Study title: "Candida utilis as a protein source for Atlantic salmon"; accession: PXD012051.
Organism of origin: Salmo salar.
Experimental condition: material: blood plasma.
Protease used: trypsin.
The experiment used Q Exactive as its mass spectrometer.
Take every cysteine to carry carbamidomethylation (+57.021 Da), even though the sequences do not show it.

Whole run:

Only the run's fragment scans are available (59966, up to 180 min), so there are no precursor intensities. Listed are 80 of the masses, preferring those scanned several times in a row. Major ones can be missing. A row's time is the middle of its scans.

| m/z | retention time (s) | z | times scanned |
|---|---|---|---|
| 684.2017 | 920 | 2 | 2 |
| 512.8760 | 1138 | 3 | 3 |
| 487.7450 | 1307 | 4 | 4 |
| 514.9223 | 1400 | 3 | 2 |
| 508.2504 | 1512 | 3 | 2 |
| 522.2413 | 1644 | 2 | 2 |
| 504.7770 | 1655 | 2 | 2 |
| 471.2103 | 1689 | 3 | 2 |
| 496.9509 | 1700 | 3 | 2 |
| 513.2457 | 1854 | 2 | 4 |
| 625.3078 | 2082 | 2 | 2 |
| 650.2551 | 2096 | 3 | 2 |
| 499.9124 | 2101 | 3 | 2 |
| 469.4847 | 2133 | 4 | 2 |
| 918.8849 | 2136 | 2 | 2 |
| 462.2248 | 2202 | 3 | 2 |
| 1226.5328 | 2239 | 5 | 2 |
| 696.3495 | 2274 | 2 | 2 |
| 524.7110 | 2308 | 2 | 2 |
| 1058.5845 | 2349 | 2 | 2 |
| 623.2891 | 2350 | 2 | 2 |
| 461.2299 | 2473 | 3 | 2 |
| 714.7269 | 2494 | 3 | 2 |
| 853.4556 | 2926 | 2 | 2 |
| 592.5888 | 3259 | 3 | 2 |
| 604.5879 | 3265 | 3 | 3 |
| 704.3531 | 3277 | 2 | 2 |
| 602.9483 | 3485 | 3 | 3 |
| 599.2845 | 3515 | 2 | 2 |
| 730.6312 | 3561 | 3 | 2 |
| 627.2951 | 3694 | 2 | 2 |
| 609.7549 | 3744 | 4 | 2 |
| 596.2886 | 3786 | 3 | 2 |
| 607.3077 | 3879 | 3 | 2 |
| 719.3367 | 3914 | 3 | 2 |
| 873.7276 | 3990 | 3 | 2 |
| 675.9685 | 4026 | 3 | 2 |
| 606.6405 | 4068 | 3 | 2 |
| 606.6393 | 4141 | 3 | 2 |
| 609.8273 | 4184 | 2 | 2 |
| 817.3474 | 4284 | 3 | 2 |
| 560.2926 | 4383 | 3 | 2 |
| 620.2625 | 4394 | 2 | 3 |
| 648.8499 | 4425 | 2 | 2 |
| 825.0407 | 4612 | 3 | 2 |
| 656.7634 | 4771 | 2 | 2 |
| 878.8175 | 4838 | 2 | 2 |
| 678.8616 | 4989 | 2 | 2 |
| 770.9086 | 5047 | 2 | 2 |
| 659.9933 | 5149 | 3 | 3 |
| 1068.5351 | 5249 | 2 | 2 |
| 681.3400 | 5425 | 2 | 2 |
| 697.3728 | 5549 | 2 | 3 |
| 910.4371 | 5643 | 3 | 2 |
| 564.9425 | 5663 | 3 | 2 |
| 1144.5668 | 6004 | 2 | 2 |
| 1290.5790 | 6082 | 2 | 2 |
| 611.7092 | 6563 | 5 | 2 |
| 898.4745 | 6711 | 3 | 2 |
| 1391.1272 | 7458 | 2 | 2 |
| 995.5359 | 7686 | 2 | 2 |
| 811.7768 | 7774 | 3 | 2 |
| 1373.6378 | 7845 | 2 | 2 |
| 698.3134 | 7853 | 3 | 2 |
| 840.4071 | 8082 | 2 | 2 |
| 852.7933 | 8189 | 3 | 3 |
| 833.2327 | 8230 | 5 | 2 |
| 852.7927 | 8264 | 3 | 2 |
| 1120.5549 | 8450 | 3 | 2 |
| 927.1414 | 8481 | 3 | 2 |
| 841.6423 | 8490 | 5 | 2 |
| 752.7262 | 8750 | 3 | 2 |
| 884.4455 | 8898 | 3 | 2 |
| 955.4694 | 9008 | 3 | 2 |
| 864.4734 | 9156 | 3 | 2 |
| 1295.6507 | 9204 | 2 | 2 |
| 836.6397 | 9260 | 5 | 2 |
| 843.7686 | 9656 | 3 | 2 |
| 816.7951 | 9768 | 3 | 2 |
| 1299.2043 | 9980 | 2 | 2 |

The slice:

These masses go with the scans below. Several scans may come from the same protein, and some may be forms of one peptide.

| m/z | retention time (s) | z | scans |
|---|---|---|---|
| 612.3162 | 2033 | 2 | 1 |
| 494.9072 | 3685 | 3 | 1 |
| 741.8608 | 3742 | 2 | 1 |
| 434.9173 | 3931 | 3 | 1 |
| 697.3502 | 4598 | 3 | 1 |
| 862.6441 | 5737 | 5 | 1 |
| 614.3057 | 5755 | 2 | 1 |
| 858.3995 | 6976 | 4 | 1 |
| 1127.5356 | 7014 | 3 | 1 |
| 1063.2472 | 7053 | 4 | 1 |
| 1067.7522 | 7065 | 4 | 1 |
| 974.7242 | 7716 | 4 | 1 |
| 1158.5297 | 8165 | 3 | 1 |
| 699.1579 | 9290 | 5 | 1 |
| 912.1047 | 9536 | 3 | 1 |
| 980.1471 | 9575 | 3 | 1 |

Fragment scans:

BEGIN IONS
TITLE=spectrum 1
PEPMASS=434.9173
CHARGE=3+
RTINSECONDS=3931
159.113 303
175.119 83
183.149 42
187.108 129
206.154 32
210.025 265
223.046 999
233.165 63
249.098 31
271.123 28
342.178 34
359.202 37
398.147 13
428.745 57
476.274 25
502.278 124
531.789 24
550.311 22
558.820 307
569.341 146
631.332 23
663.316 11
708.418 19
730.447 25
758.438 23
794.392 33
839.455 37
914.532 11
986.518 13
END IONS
ID: SVLFMRPLPSR (99%)
Source protein: Protein LEG1 homolog (LOC106607754, A0A1S3S853)
Fragment assignments:
175.119,y1
359.202,y3
569.341,y5
428.745,y7++
502.278,y8++
558.820,y9++
187.108,b2
342.178,y3-NH3
708.418,y6-NH3
839.455,y7-NH3
986.518,y8-NH3
550.311,y9-NH3++
159.113,a2

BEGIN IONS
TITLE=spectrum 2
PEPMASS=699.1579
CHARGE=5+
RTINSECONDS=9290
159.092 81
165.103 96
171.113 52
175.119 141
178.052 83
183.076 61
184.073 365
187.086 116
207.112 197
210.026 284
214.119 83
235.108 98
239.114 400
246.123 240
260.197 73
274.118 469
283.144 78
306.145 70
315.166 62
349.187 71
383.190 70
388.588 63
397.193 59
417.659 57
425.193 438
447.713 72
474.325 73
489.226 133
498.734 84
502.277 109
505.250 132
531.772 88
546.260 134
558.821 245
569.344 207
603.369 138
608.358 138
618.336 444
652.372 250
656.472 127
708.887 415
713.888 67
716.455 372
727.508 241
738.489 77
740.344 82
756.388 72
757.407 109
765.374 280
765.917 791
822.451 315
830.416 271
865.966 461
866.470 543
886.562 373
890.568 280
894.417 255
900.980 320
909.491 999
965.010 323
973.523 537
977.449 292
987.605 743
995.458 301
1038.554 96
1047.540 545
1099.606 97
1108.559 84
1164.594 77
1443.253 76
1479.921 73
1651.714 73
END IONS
ID: SWLNAADYVAAAYFQSSLNNSVLFMRPLPSR isolated at M+3 (85%)
Source protein: Protein LEG1 homolog (LOC106607754, A0A1S3S853)
Fragment assignments:
175.119,y1
569.344,y5
502.277,y8++
558.821,y9++
608.358,y10++
708.887,y12++
765.917,y13++
822.451,y14++
865.966,y15++
909.491,y16++
973.523,y17++
274.118,b2
1099.606,y9-NH3
757.407,y13-NH3++
900.980,y16-NH3++
965.010,y17-NH3++
1038.554,y18-NH3++
740.344,b7-H2O
246.123,a2
214.119,internal-AAA
306.145,internal-AAY
315.166,internal-SLN
159.092,W immonium
866.470,y15++ 13C

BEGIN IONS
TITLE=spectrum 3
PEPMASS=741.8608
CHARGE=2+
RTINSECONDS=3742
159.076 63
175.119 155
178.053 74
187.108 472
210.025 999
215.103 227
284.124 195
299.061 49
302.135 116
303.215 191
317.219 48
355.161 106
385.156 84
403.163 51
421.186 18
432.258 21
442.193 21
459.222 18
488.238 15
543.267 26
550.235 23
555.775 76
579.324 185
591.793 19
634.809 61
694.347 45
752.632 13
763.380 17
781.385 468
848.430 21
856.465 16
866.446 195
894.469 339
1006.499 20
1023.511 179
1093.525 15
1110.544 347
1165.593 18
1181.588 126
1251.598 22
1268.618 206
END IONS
ID: DVSASEISDFEKR (99%)
Source protein: Protein LEG1 homolog (LOC106607754, A0A1S3S853)
Fragment assignments:
175.119,y1
303.215,y2
432.258,y3
579.324,y4
694.347,y5
781.385,y6
894.469,y7
1023.511,y8
1110.544,y9
555.775,y9++
1181.588,y10
1268.618,y11
634.809,y11++
215.103,b2
302.135,b3
763.380,y6-H2O
1093.525,y9-NH3
1251.598,y11-NH3
284.124,b3-H2O
355.161,b4-H2O
442.193,b5-H2O
187.108,a2
159.076,internal-SA

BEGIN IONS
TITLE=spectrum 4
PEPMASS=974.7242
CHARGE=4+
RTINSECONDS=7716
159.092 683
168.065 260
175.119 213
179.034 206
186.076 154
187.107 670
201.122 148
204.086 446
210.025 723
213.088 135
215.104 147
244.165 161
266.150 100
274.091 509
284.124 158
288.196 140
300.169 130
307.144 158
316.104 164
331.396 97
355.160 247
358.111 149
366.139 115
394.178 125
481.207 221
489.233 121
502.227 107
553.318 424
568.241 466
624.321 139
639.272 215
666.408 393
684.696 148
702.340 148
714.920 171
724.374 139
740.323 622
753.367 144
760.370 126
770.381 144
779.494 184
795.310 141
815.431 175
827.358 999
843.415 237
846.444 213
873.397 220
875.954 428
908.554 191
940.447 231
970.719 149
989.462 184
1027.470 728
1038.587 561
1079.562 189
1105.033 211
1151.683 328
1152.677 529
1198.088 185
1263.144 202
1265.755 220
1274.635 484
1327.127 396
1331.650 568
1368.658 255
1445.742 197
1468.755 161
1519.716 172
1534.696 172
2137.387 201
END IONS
ID: DVSASEISDFEKRDQILGAFWAGETLSLSTASSSCK isolated at M+3 (90%)
Source protein: Protein LEG1 homolog (LOC106607754, A0A1S3S853)
Fragment assignments:
307.144,y2
394.178,y3
481.207,y4
568.241,y5
639.272,y6
740.323,y7
827.358,y8
940.447,y9
1027.470,y10
215.104,b2
702.340,b7
1105.033,b20++
1198.088,b21++
284.124,b3-H2O
355.160,b4-H2O
1368.658,b25-NH3++
187.107,a2
159.092,W immonium

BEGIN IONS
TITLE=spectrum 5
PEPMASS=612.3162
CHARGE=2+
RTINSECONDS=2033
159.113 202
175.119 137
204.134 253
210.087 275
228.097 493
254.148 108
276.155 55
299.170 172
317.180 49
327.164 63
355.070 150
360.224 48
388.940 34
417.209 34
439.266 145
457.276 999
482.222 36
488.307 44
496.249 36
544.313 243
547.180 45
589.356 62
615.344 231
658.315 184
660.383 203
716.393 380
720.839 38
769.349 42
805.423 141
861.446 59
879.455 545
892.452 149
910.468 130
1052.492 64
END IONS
ID: ASSVYTASPGVGK (99%)
Source protein: Macrophage receptor MARCO-like isoform X1 (LOC106582060, A0A1S3NXV2)
Fragment assignments:
204.134,y2
360.224,y4
457.276,y5
544.313,y6
615.344,y7
716.393,y8
879.455,y9
299.170,y7-H2O++
861.446,y9-H2O
228.097,b3-H2O
327.164,b4-H2O
254.148,internal-PGV

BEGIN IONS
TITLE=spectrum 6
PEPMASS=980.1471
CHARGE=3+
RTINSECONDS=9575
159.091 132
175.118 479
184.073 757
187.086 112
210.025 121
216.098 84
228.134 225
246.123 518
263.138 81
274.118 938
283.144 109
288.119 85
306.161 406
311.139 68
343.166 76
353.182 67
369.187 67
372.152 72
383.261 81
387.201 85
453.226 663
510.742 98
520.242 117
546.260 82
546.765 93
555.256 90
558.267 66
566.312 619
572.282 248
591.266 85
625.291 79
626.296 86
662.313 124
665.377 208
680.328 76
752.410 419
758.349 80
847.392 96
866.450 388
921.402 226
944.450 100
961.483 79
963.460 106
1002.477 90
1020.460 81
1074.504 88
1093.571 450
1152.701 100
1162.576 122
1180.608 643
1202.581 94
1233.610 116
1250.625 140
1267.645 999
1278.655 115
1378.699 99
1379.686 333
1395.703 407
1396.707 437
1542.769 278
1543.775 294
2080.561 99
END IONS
ID: SWLNAADYVAAAYFQSSLNNSVLFMR (99%)
Source protein: Protein LEG1 homolog (LOC106607754, A0A1S3S853)
Fragment assignments:
175.118,y1
306.161,y2
453.226,y3
566.312,y4
665.377,y5
752.410,y6
866.450,y7
1093.571,y9
1180.608,y10
1267.645,y11
1395.703,y12
1542.769,y13
274.118,b2
387.201,b3
572.282,b5
758.349,b7
921.402,b8
963.460,y8-NH3
1250.625,y11-NH3
369.187,b3-H2O
555.256,b5-NH3
626.296,b6-NH3
1002.477,b9-H2O
246.123,a2
216.098,internal-QS
228.134,internal-LN
263.138,internal-YV
283.144,internal-YF-CO
311.139,internal-YF
372.152,internal-NAAD
159.091,W immonium
1396.707,y12 13C
1543.775,y13 13C

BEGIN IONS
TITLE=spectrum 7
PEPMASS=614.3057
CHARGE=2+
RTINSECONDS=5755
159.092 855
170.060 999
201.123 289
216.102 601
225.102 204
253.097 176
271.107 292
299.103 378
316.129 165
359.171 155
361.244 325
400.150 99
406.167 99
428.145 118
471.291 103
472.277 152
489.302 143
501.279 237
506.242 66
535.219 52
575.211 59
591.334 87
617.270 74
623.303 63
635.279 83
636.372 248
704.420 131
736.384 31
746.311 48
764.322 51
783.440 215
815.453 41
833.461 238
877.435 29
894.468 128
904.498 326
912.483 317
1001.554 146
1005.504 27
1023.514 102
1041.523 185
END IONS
ID: WEEFFQTLK (99%)
Source protein: Protein LEG1 homolog (LOC106607754, A0A1S3S853)
Fragment assignments:
361.244,y3
489.302,y4
636.372,y5
783.440,y6
912.483,y7
1041.523,y8
316.129,b2
471.291,y4-H2O
472.277,y4-NH3
894.468,y7-H2O
1023.514,y8-H2O
159.092,W immonium

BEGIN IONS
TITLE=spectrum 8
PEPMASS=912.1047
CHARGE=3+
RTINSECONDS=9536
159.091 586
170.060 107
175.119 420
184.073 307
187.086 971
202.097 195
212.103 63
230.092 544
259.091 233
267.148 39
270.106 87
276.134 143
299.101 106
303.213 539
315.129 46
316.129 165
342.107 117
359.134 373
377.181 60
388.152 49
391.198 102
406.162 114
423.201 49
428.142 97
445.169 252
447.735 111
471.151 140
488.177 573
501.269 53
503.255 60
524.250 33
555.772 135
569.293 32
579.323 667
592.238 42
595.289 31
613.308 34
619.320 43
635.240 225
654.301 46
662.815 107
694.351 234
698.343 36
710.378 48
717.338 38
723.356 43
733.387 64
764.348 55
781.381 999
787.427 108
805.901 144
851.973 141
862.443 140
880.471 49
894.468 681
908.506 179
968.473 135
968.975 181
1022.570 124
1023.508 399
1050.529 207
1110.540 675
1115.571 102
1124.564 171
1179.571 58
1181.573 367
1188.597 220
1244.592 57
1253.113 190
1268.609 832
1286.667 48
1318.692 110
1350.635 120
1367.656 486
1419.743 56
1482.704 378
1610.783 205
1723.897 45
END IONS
Compared with scan 3, this peptide measures about 1251.59 Da heavier. The peaks in common include that scan's y5, y6, y7, y8, y9, y9++, y10 and y11.
ID: [Carbamyl]-WEEFFQTLKDVSASEISDFEKR (85%)
Source protein: Protein LEG1 homolog (LOC106607754, A0A1S3S853)
Fragment assignments:
175.119,y1
303.213,y2
579.323,y4
694.351,y5
781.381,y6
391.198,y6++
894.468,y7
447.735,y7++
1023.508,y8
1110.540,y9
555.772,y9++
1181.573,y10
1268.609,y11
1482.704,y13
1610.783,y14
805.901,y14++
1723.897,y15
862.443,y15++
1050.529,y18++
1188.597,y20++
1253.113,y21++
230.092,b1
359.134,b2
488.177,b3
635.240,b4
764.348,y6-NH3
503.255,y8-H2O++
1350.635,y12-NH3
1179.571,y20-H2O++
1244.592,y21-NH3++
202.097,a1
1367.656,prec++
259.091,internal-EE
276.134,internal-FQ
377.181,internal-FQT
388.152,internal-EEF-H2O
406.162,internal-EEF
423.201,internal-FFQ
524.250,internal-FFQT
159.091,W immonium

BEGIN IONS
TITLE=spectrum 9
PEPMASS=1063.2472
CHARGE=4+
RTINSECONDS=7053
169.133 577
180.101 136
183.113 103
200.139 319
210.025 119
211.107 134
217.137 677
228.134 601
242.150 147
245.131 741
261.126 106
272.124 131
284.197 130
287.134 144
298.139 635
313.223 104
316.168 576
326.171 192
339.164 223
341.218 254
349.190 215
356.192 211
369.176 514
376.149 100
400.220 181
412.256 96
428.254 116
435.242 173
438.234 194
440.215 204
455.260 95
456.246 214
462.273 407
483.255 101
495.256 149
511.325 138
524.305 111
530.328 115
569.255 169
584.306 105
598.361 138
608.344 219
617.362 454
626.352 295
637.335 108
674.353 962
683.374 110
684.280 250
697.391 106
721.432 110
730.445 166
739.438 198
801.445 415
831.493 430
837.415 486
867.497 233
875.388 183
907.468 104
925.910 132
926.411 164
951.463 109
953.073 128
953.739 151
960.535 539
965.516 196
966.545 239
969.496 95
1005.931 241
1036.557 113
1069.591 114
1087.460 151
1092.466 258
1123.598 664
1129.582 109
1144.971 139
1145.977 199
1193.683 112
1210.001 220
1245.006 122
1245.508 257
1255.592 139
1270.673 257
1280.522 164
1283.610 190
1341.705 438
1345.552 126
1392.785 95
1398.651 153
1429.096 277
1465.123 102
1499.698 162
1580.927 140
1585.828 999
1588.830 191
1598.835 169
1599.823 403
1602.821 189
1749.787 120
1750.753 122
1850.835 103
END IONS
ID: GLIGDGLIQVQVQAPAEAAEDYCTSYTDCSAKYPDLMAK isolated at M+1 (90%) / GLIGDGLIQVQVQ[Deamidated]APAEAAEDYCTSYTDCSAKYPDLMAK (5%)
Either deamidation, or the instrument picked a heavier isotope.
Source protein: Protein LEG1 homolog (LOC106607754, A0A1S3S853)
Fragment assignments for the first candidate:
349.190,y3
462.273,y4
674.353,y6
837.415,y7
965.516,y8
483.255,y8++
1036.557,y9
1123.598,y10
1283.610,y11
1398.651,y12
1499.698,y13
1749.787,y15
875.388,y15++
1850.835,y16
925.910,y16++
1005.931,y17++
1087.460,y18++
1144.971,y19++
1245.006,y21++
1280.522,y22++
1429.096,y25++
953.073,y25+++
284.197,b3
341.218,b4
456.246,b5
626.352,b7
739.438,b8
867.497,b9
966.545,b10
1193.683,b12
1392.785,b14
200.139,y2-H2O
438.234,b5-H2O
495.256,b6-H2O
608.344,b7-H2O
721.432,b8-H2O
313.223,a4
272.124,internal-AEA
298.139,internal-PAE
316.168,internal-LMA
326.171,internal-PDL
356.192,internal-QVQ
369.176,internal-APAE
376.149,internal-YPD
412.256,internal-GLIQ
440.215,internal-PAEAA
455.260,internal-QVQV
569.255,internal-PAEAAE
926.411,y16++ 13C
1245.508,y21++ 13C

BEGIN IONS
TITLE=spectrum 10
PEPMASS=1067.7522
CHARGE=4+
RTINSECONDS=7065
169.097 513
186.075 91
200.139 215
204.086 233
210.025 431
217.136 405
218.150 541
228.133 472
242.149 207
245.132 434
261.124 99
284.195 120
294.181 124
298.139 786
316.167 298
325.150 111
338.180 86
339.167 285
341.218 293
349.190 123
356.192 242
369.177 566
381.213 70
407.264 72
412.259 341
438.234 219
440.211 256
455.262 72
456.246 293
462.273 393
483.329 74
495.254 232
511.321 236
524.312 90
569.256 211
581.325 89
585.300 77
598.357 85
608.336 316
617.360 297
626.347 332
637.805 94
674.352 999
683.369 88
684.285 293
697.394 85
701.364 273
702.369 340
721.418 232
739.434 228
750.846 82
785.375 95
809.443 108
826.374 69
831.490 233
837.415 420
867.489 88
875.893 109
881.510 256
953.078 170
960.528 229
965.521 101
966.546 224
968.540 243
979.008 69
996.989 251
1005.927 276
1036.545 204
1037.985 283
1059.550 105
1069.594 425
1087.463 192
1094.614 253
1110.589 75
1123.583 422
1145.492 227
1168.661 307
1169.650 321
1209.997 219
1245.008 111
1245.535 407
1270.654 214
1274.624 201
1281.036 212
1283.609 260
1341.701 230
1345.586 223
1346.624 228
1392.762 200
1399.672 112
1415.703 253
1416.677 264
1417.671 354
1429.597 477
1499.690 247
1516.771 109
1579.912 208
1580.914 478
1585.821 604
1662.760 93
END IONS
ID: GLIGDGLIQVQVQAP[Oxidation]AEAAEDYCTSYTDCSAKYPDLMAK isolated at M+3 (99%)
Source protein: Protein LEG1 homolog (LOC106607754, A0A1S3S853)
Fragment assignments:
218.150,y2
349.190,y3
462.273,y4
674.352,y6
837.415,y7
965.521,y8
1036.545,y9
1123.583,y10
1283.609,y11
1499.690,y13
1662.760,y14
1005.927,y17++
1087.463,y18++
1245.008,y21++
284.195,b3
341.218,b4
456.246,b5
626.347,b7
739.434,b8
867.489,b9
966.546,b10
1094.614,b11
1392.762,b14
200.139,y2-H2O
438.234,b5-H2O
495.254,b6-H2O
608.336,b7-H2O
721.418,b8-H2O
598.357,a7
316.167,internal-LMA
356.192,internal-QVQ
455.262,internal-QVQV

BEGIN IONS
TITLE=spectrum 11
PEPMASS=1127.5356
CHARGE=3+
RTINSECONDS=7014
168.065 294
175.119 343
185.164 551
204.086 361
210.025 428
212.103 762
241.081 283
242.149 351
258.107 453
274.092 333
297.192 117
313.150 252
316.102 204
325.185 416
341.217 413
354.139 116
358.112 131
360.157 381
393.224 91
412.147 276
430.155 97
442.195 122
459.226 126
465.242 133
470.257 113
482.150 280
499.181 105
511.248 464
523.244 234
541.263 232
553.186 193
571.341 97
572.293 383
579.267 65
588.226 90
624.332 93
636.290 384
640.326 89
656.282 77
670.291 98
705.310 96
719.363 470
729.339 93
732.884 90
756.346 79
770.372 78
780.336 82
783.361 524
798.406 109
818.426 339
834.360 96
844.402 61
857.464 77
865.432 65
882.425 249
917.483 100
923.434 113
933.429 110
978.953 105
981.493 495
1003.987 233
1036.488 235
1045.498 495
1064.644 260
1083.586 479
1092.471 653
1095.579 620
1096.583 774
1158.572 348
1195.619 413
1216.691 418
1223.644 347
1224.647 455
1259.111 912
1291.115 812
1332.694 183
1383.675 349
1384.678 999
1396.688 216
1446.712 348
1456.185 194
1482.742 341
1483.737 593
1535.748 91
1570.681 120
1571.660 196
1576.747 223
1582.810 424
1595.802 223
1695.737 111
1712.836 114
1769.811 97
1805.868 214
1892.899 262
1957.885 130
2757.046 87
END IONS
ID: VLQEGDSAPNIADLSTEEN[Deamidated]HTLYVFGWM[Oxidation]AR (60%) / VLQEGDSAPNIADLSTEENHTLYVFGWM[Oxidation]AR isolated at M+1 (15%) / VLQEGDSAPNIADLSTEEN[Deamidated]HTLYVFGW[Oxidation]MAR (10%) / VLQEGDSAPN[Deamidated]IADLSTEENHTLYVFGWM[Oxidation]AR (5%)
Source protein: Protein LEG1 homolog (LOC106607754, A0A1S3S853)
Fragment assignments for the first candidate:
175.119,y1
579.267,y4
636.290,y5
783.361,y6
882.425,y7
1045.498,y8
523.244,y8++
1158.572,y9
1396.688,y11
756.346,y12++
1769.811,y14
1957.885,y16
1291.115,y22++
1456.185,y26++
341.217,b3
470.257,b4
729.339,b7
572.293,y5-CH4SO
719.363,y6-CH4SO
818.426,y7-CH4SO
981.493,y8-CH4SO
1195.619,y10-CH4SO
1576.747,y13-CH4SO
1259.111,y22-CH4SO++
185.164,a2
325.185,internal-PNI
354.139,internal-N[Deamidated]HT
430.155,internal-QEGD
511.248,internal-PNIAD
624.332,internal-PNIADL

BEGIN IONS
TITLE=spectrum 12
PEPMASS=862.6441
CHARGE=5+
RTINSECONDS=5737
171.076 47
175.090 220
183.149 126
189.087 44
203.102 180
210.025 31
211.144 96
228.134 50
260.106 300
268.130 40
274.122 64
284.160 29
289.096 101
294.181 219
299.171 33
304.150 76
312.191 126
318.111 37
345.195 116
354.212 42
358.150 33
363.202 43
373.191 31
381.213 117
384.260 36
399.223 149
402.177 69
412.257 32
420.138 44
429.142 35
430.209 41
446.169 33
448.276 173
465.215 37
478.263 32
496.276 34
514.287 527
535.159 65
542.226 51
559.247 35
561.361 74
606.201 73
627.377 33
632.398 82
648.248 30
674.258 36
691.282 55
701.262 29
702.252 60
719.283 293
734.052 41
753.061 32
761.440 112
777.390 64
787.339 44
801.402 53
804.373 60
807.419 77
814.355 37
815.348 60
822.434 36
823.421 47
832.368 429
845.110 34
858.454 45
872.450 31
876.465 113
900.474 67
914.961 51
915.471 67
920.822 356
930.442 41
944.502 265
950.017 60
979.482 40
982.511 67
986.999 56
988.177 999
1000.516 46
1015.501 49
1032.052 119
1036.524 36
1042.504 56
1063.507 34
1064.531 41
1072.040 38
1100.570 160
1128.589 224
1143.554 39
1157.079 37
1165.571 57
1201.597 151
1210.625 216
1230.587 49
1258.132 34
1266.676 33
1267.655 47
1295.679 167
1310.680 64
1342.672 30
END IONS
ID: unknown

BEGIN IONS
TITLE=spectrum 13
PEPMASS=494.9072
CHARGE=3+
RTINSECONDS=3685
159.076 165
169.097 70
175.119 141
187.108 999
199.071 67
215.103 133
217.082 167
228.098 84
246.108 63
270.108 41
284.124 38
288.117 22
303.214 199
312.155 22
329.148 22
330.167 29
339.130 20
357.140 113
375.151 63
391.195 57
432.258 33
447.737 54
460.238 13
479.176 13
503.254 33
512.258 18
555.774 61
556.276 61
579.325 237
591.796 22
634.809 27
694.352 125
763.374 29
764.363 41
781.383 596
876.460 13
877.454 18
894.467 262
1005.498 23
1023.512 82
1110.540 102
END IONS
The same neutral mass as scan 3, at another charge. The peaks in common include that scan's y4, y5, y6, y7, y8, y9, y9++ and y11++.
ID: DVSASEISDFEKR (99%)
Source protein: Protein LEG1 homolog (LOC106607754, A0A1S3S853)
Fragment assignments:
175.119,y1
303.214,y2
432.258,y3
579.325,y4
694.352,y5
781.383,y6
391.195,y6++
894.467,y7
447.737,y7++
1023.512,y8
512.258,y8++
1110.540,y9
555.774,y9++
634.809,y11++
215.103,b2
763.374,y6-H2O
764.363,y6-NH3
876.460,y7-H2O
1005.498,y8-H2O
503.254,y8-H2O++
284.124,b3-H2O
187.108,a2
159.076,internal-SA
199.071,internal-SE-H2O
217.082,internal-SE
228.098,internal-SAS-H2O
246.108,internal-SAS
270.108,internal-ASE-H2O
288.117,internal-ASE
312.155,internal-SEI-H2O
330.167,internal-SEI
375.151,internal-SASE
479.176,internal-SDFE
556.276,y9++ 13C

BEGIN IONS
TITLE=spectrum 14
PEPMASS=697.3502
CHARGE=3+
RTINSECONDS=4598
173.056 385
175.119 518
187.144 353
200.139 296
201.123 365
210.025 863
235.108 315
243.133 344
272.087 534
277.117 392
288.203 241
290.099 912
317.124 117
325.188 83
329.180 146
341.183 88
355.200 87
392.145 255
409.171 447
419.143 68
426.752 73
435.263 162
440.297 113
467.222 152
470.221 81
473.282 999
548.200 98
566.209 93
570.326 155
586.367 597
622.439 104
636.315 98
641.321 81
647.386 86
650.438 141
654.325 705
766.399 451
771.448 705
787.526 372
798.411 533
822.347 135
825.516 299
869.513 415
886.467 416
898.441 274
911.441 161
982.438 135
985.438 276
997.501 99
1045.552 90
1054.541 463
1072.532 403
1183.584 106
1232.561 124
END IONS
ID: LQTQVSSLCGEDGQLGQLR isolated at M+1 (98%)
Source protein: Macrophage receptor MARCO-like isoform X1 (LOC106582060, A0A1S3NXV2)
Fragment assignments:
175.119,y1
288.203,y2
473.282,y4
586.367,y5
771.448,y7
886.467,y8
1072.532,y10
1232.561,y11
570.326,b5
997.501,y9-H2O
1054.541,y10-H2O
325.188,b3-H2O
329.180,internal-TQV

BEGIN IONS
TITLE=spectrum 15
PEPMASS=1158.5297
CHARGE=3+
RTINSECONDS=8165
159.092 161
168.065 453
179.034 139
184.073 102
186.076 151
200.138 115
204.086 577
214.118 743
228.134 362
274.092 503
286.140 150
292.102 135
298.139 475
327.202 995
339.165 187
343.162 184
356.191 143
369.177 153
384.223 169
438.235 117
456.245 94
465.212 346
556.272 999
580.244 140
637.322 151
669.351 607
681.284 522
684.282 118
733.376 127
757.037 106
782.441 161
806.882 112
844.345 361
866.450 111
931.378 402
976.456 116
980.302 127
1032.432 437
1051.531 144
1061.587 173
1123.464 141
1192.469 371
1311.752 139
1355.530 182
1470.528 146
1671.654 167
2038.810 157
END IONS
ID: [Carbamyl]-GLIGDGLIQVQVQAPAEAAEDYCTSYTDCSAK (90%)
Source protein: Protein LEG1 homolog (LOC106607754, A0A1S3S853)
Fragment assignments:
465.212,y4
580.244,y5
681.284,y6
844.345,y7
931.378,y8
1032.432,y9
1192.469,y10
1355.530,y11
1470.528,y12
2038.810,y18
214.118,b2
327.202,b3
384.223,b4
556.272,b6
669.351,b7
782.441,b8
200.138,y2-H2O
228.134,internal-QV
286.140,internal-IGD
298.139,internal-PAE
343.162,internal-IGDG
356.191,internal-QVQ
369.177,internal-APAE

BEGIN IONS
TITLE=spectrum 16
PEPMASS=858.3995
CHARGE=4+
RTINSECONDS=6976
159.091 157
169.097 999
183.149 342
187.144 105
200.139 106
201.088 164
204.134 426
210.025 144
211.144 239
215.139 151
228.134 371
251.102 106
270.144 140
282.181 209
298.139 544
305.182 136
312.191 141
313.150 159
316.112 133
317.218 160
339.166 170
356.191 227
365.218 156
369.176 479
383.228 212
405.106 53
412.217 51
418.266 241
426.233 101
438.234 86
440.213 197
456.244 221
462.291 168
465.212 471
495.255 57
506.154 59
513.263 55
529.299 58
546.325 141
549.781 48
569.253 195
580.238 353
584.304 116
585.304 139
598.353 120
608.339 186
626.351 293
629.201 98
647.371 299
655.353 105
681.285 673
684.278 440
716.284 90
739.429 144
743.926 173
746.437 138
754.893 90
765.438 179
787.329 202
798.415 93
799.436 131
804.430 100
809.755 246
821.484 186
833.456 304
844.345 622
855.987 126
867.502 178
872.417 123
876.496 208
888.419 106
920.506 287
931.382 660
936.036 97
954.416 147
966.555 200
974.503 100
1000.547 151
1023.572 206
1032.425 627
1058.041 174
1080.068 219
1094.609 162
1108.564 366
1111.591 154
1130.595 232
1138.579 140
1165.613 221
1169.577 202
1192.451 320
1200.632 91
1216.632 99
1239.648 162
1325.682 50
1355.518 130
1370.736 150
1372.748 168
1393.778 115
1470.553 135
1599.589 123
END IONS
Against scan 15, this peptide measures about 43.00 Da lighter. Shared peaks include scan 15's y5, y6, y7, y8, y9, y10, y11 and y12. Shifted by that mass: scan 15's b6 to 513.263, b7 to 626.351, b8 to 739.429.
ID: GLIGDGLIQVQVQAPAEAAEDYCTSYTDCSAK (98%)
Source protein: Protein LEG1 homolog (LOC106607754, A0A1S3S853)
Fragment assignments:
305.182,y3
465.212,y4
580.238,y5
681.285,y6
844.345,y7
931.382,y8
1032.425,y9
1192.451,y10
1355.518,y11
1470.553,y12
1599.589,y13
456.244,b5
513.263,b6
626.351,b7
739.429,b8
867.502,b9
966.555,b10
1094.609,b11
200.139,y2-H2O
438.234,b5-H2O
495.255,b6-H2O
608.339,b7-H2O
598.353,a7
298.139,internal-PAE
316.112,internal-AED
356.191,internal-QVQ
369.176,internal-APAE
440.213,internal-PAEAA
569.253,internal-PAEAAE
Another precursor seems to contribute: DSDCESFDLSVTLTK (2+, m/z 858.89): y4 462.291, y8 876.496, y9 1023.572, y11 1239.648

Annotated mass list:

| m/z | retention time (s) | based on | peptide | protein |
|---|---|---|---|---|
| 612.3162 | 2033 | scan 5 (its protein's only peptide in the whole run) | ASSVYTASPGVGK | Macrophage receptor MARCO-like isoform X1 (A0A1S3NXV2) (rests on one peptide) |
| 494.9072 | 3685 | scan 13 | DVSASEISDFEKR | Protein LEG1 homolog (A0A1S3S853) |
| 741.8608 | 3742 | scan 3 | DVSASEISDFEKR | Protein LEG1 homolog (A0A1S3S853) |
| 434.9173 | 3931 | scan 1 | SVLFMRPLPSR | Protein LEG1 homolog (A0A1S3S853) |
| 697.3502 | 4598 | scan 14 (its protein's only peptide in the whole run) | LQTQVSSLCGEDGQLGQLR isolated at M+1 | Macrophage receptor MARCO-like isoform X1 (A0A1S3NXV2) (rests on one peptide) |
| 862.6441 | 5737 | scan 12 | unlabelled | - |
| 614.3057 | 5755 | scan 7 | WEEFFQTLK | Protein LEG1 homolog (A0A1S3S853) |
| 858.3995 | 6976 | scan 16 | GLIGDGLIQVQVQAPAEAAEDYCTSYTDCSAK | Protein LEG1 homolog (A0A1S3S853) |
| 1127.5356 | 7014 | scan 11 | VLQEGDSAPNIADLSTEEN[Deamidated]HTLYVFGWM[Oxidation]AR (modification uncertain) | Protein LEG1 homolog (A0A1S3S853) |
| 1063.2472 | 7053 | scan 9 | GLIGDGLIQVQVQAPAEAAEDYCTSYTDCSAKYPDLMAK isolated at M+1 | Protein LEG1 homolog (A0A1S3S853) |
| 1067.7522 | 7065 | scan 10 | GLIGDGLIQVQVQAP[Oxidation]AEAAEDYCTSYTDCSAKYPDLMAK isolated at M+3 | Protein LEG1 homolog (A0A1S3S853) |
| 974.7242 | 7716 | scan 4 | DVSASEISDFEKRDQILGAFWAGETLSLSTASSSCK isolated at M+3 | Protein LEG1 homolog (A0A1S3S853) |
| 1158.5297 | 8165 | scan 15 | [Carbamyl]-GLIGDGLIQVQVQAPAEAAEDYCTSYTDCSAK | Protein LEG1 homolog (A0A1S3S853) |
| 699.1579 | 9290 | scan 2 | SWLNAADYVAAAYFQSSLNNSVLFMRPLPSR isolated at M+3 | Protein LEG1 homolog (A0A1S3S853) |
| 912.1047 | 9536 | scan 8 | [Carbamyl]-WEEFFQTLKDVSASEISDFEKR | Protein LEG1 homolog (A0A1S3S853) |
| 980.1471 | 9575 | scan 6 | SWLNAADYVAAAYFQSSLNNSVLFMR | Protein LEG1 homolog (A0A1S3S853) |

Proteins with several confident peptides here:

- Scans 1, 2, 3, 4, 6, 7, 8, 9, 10, 11, 13, 15 and 16: 10 peptides of Protein LEG1 homolog (LOC106607754, A0A1S3S853). These scans cover residues 144-227 and 243-303 of its 363 residues.
- Scans 5 and 14: 2 peptides of Macrophage receptor MARCO-like isoform X1 (LOC106582060, A0A1S3NXV2). These scans cover residues 128-146 and 394-406 of its 445 residues.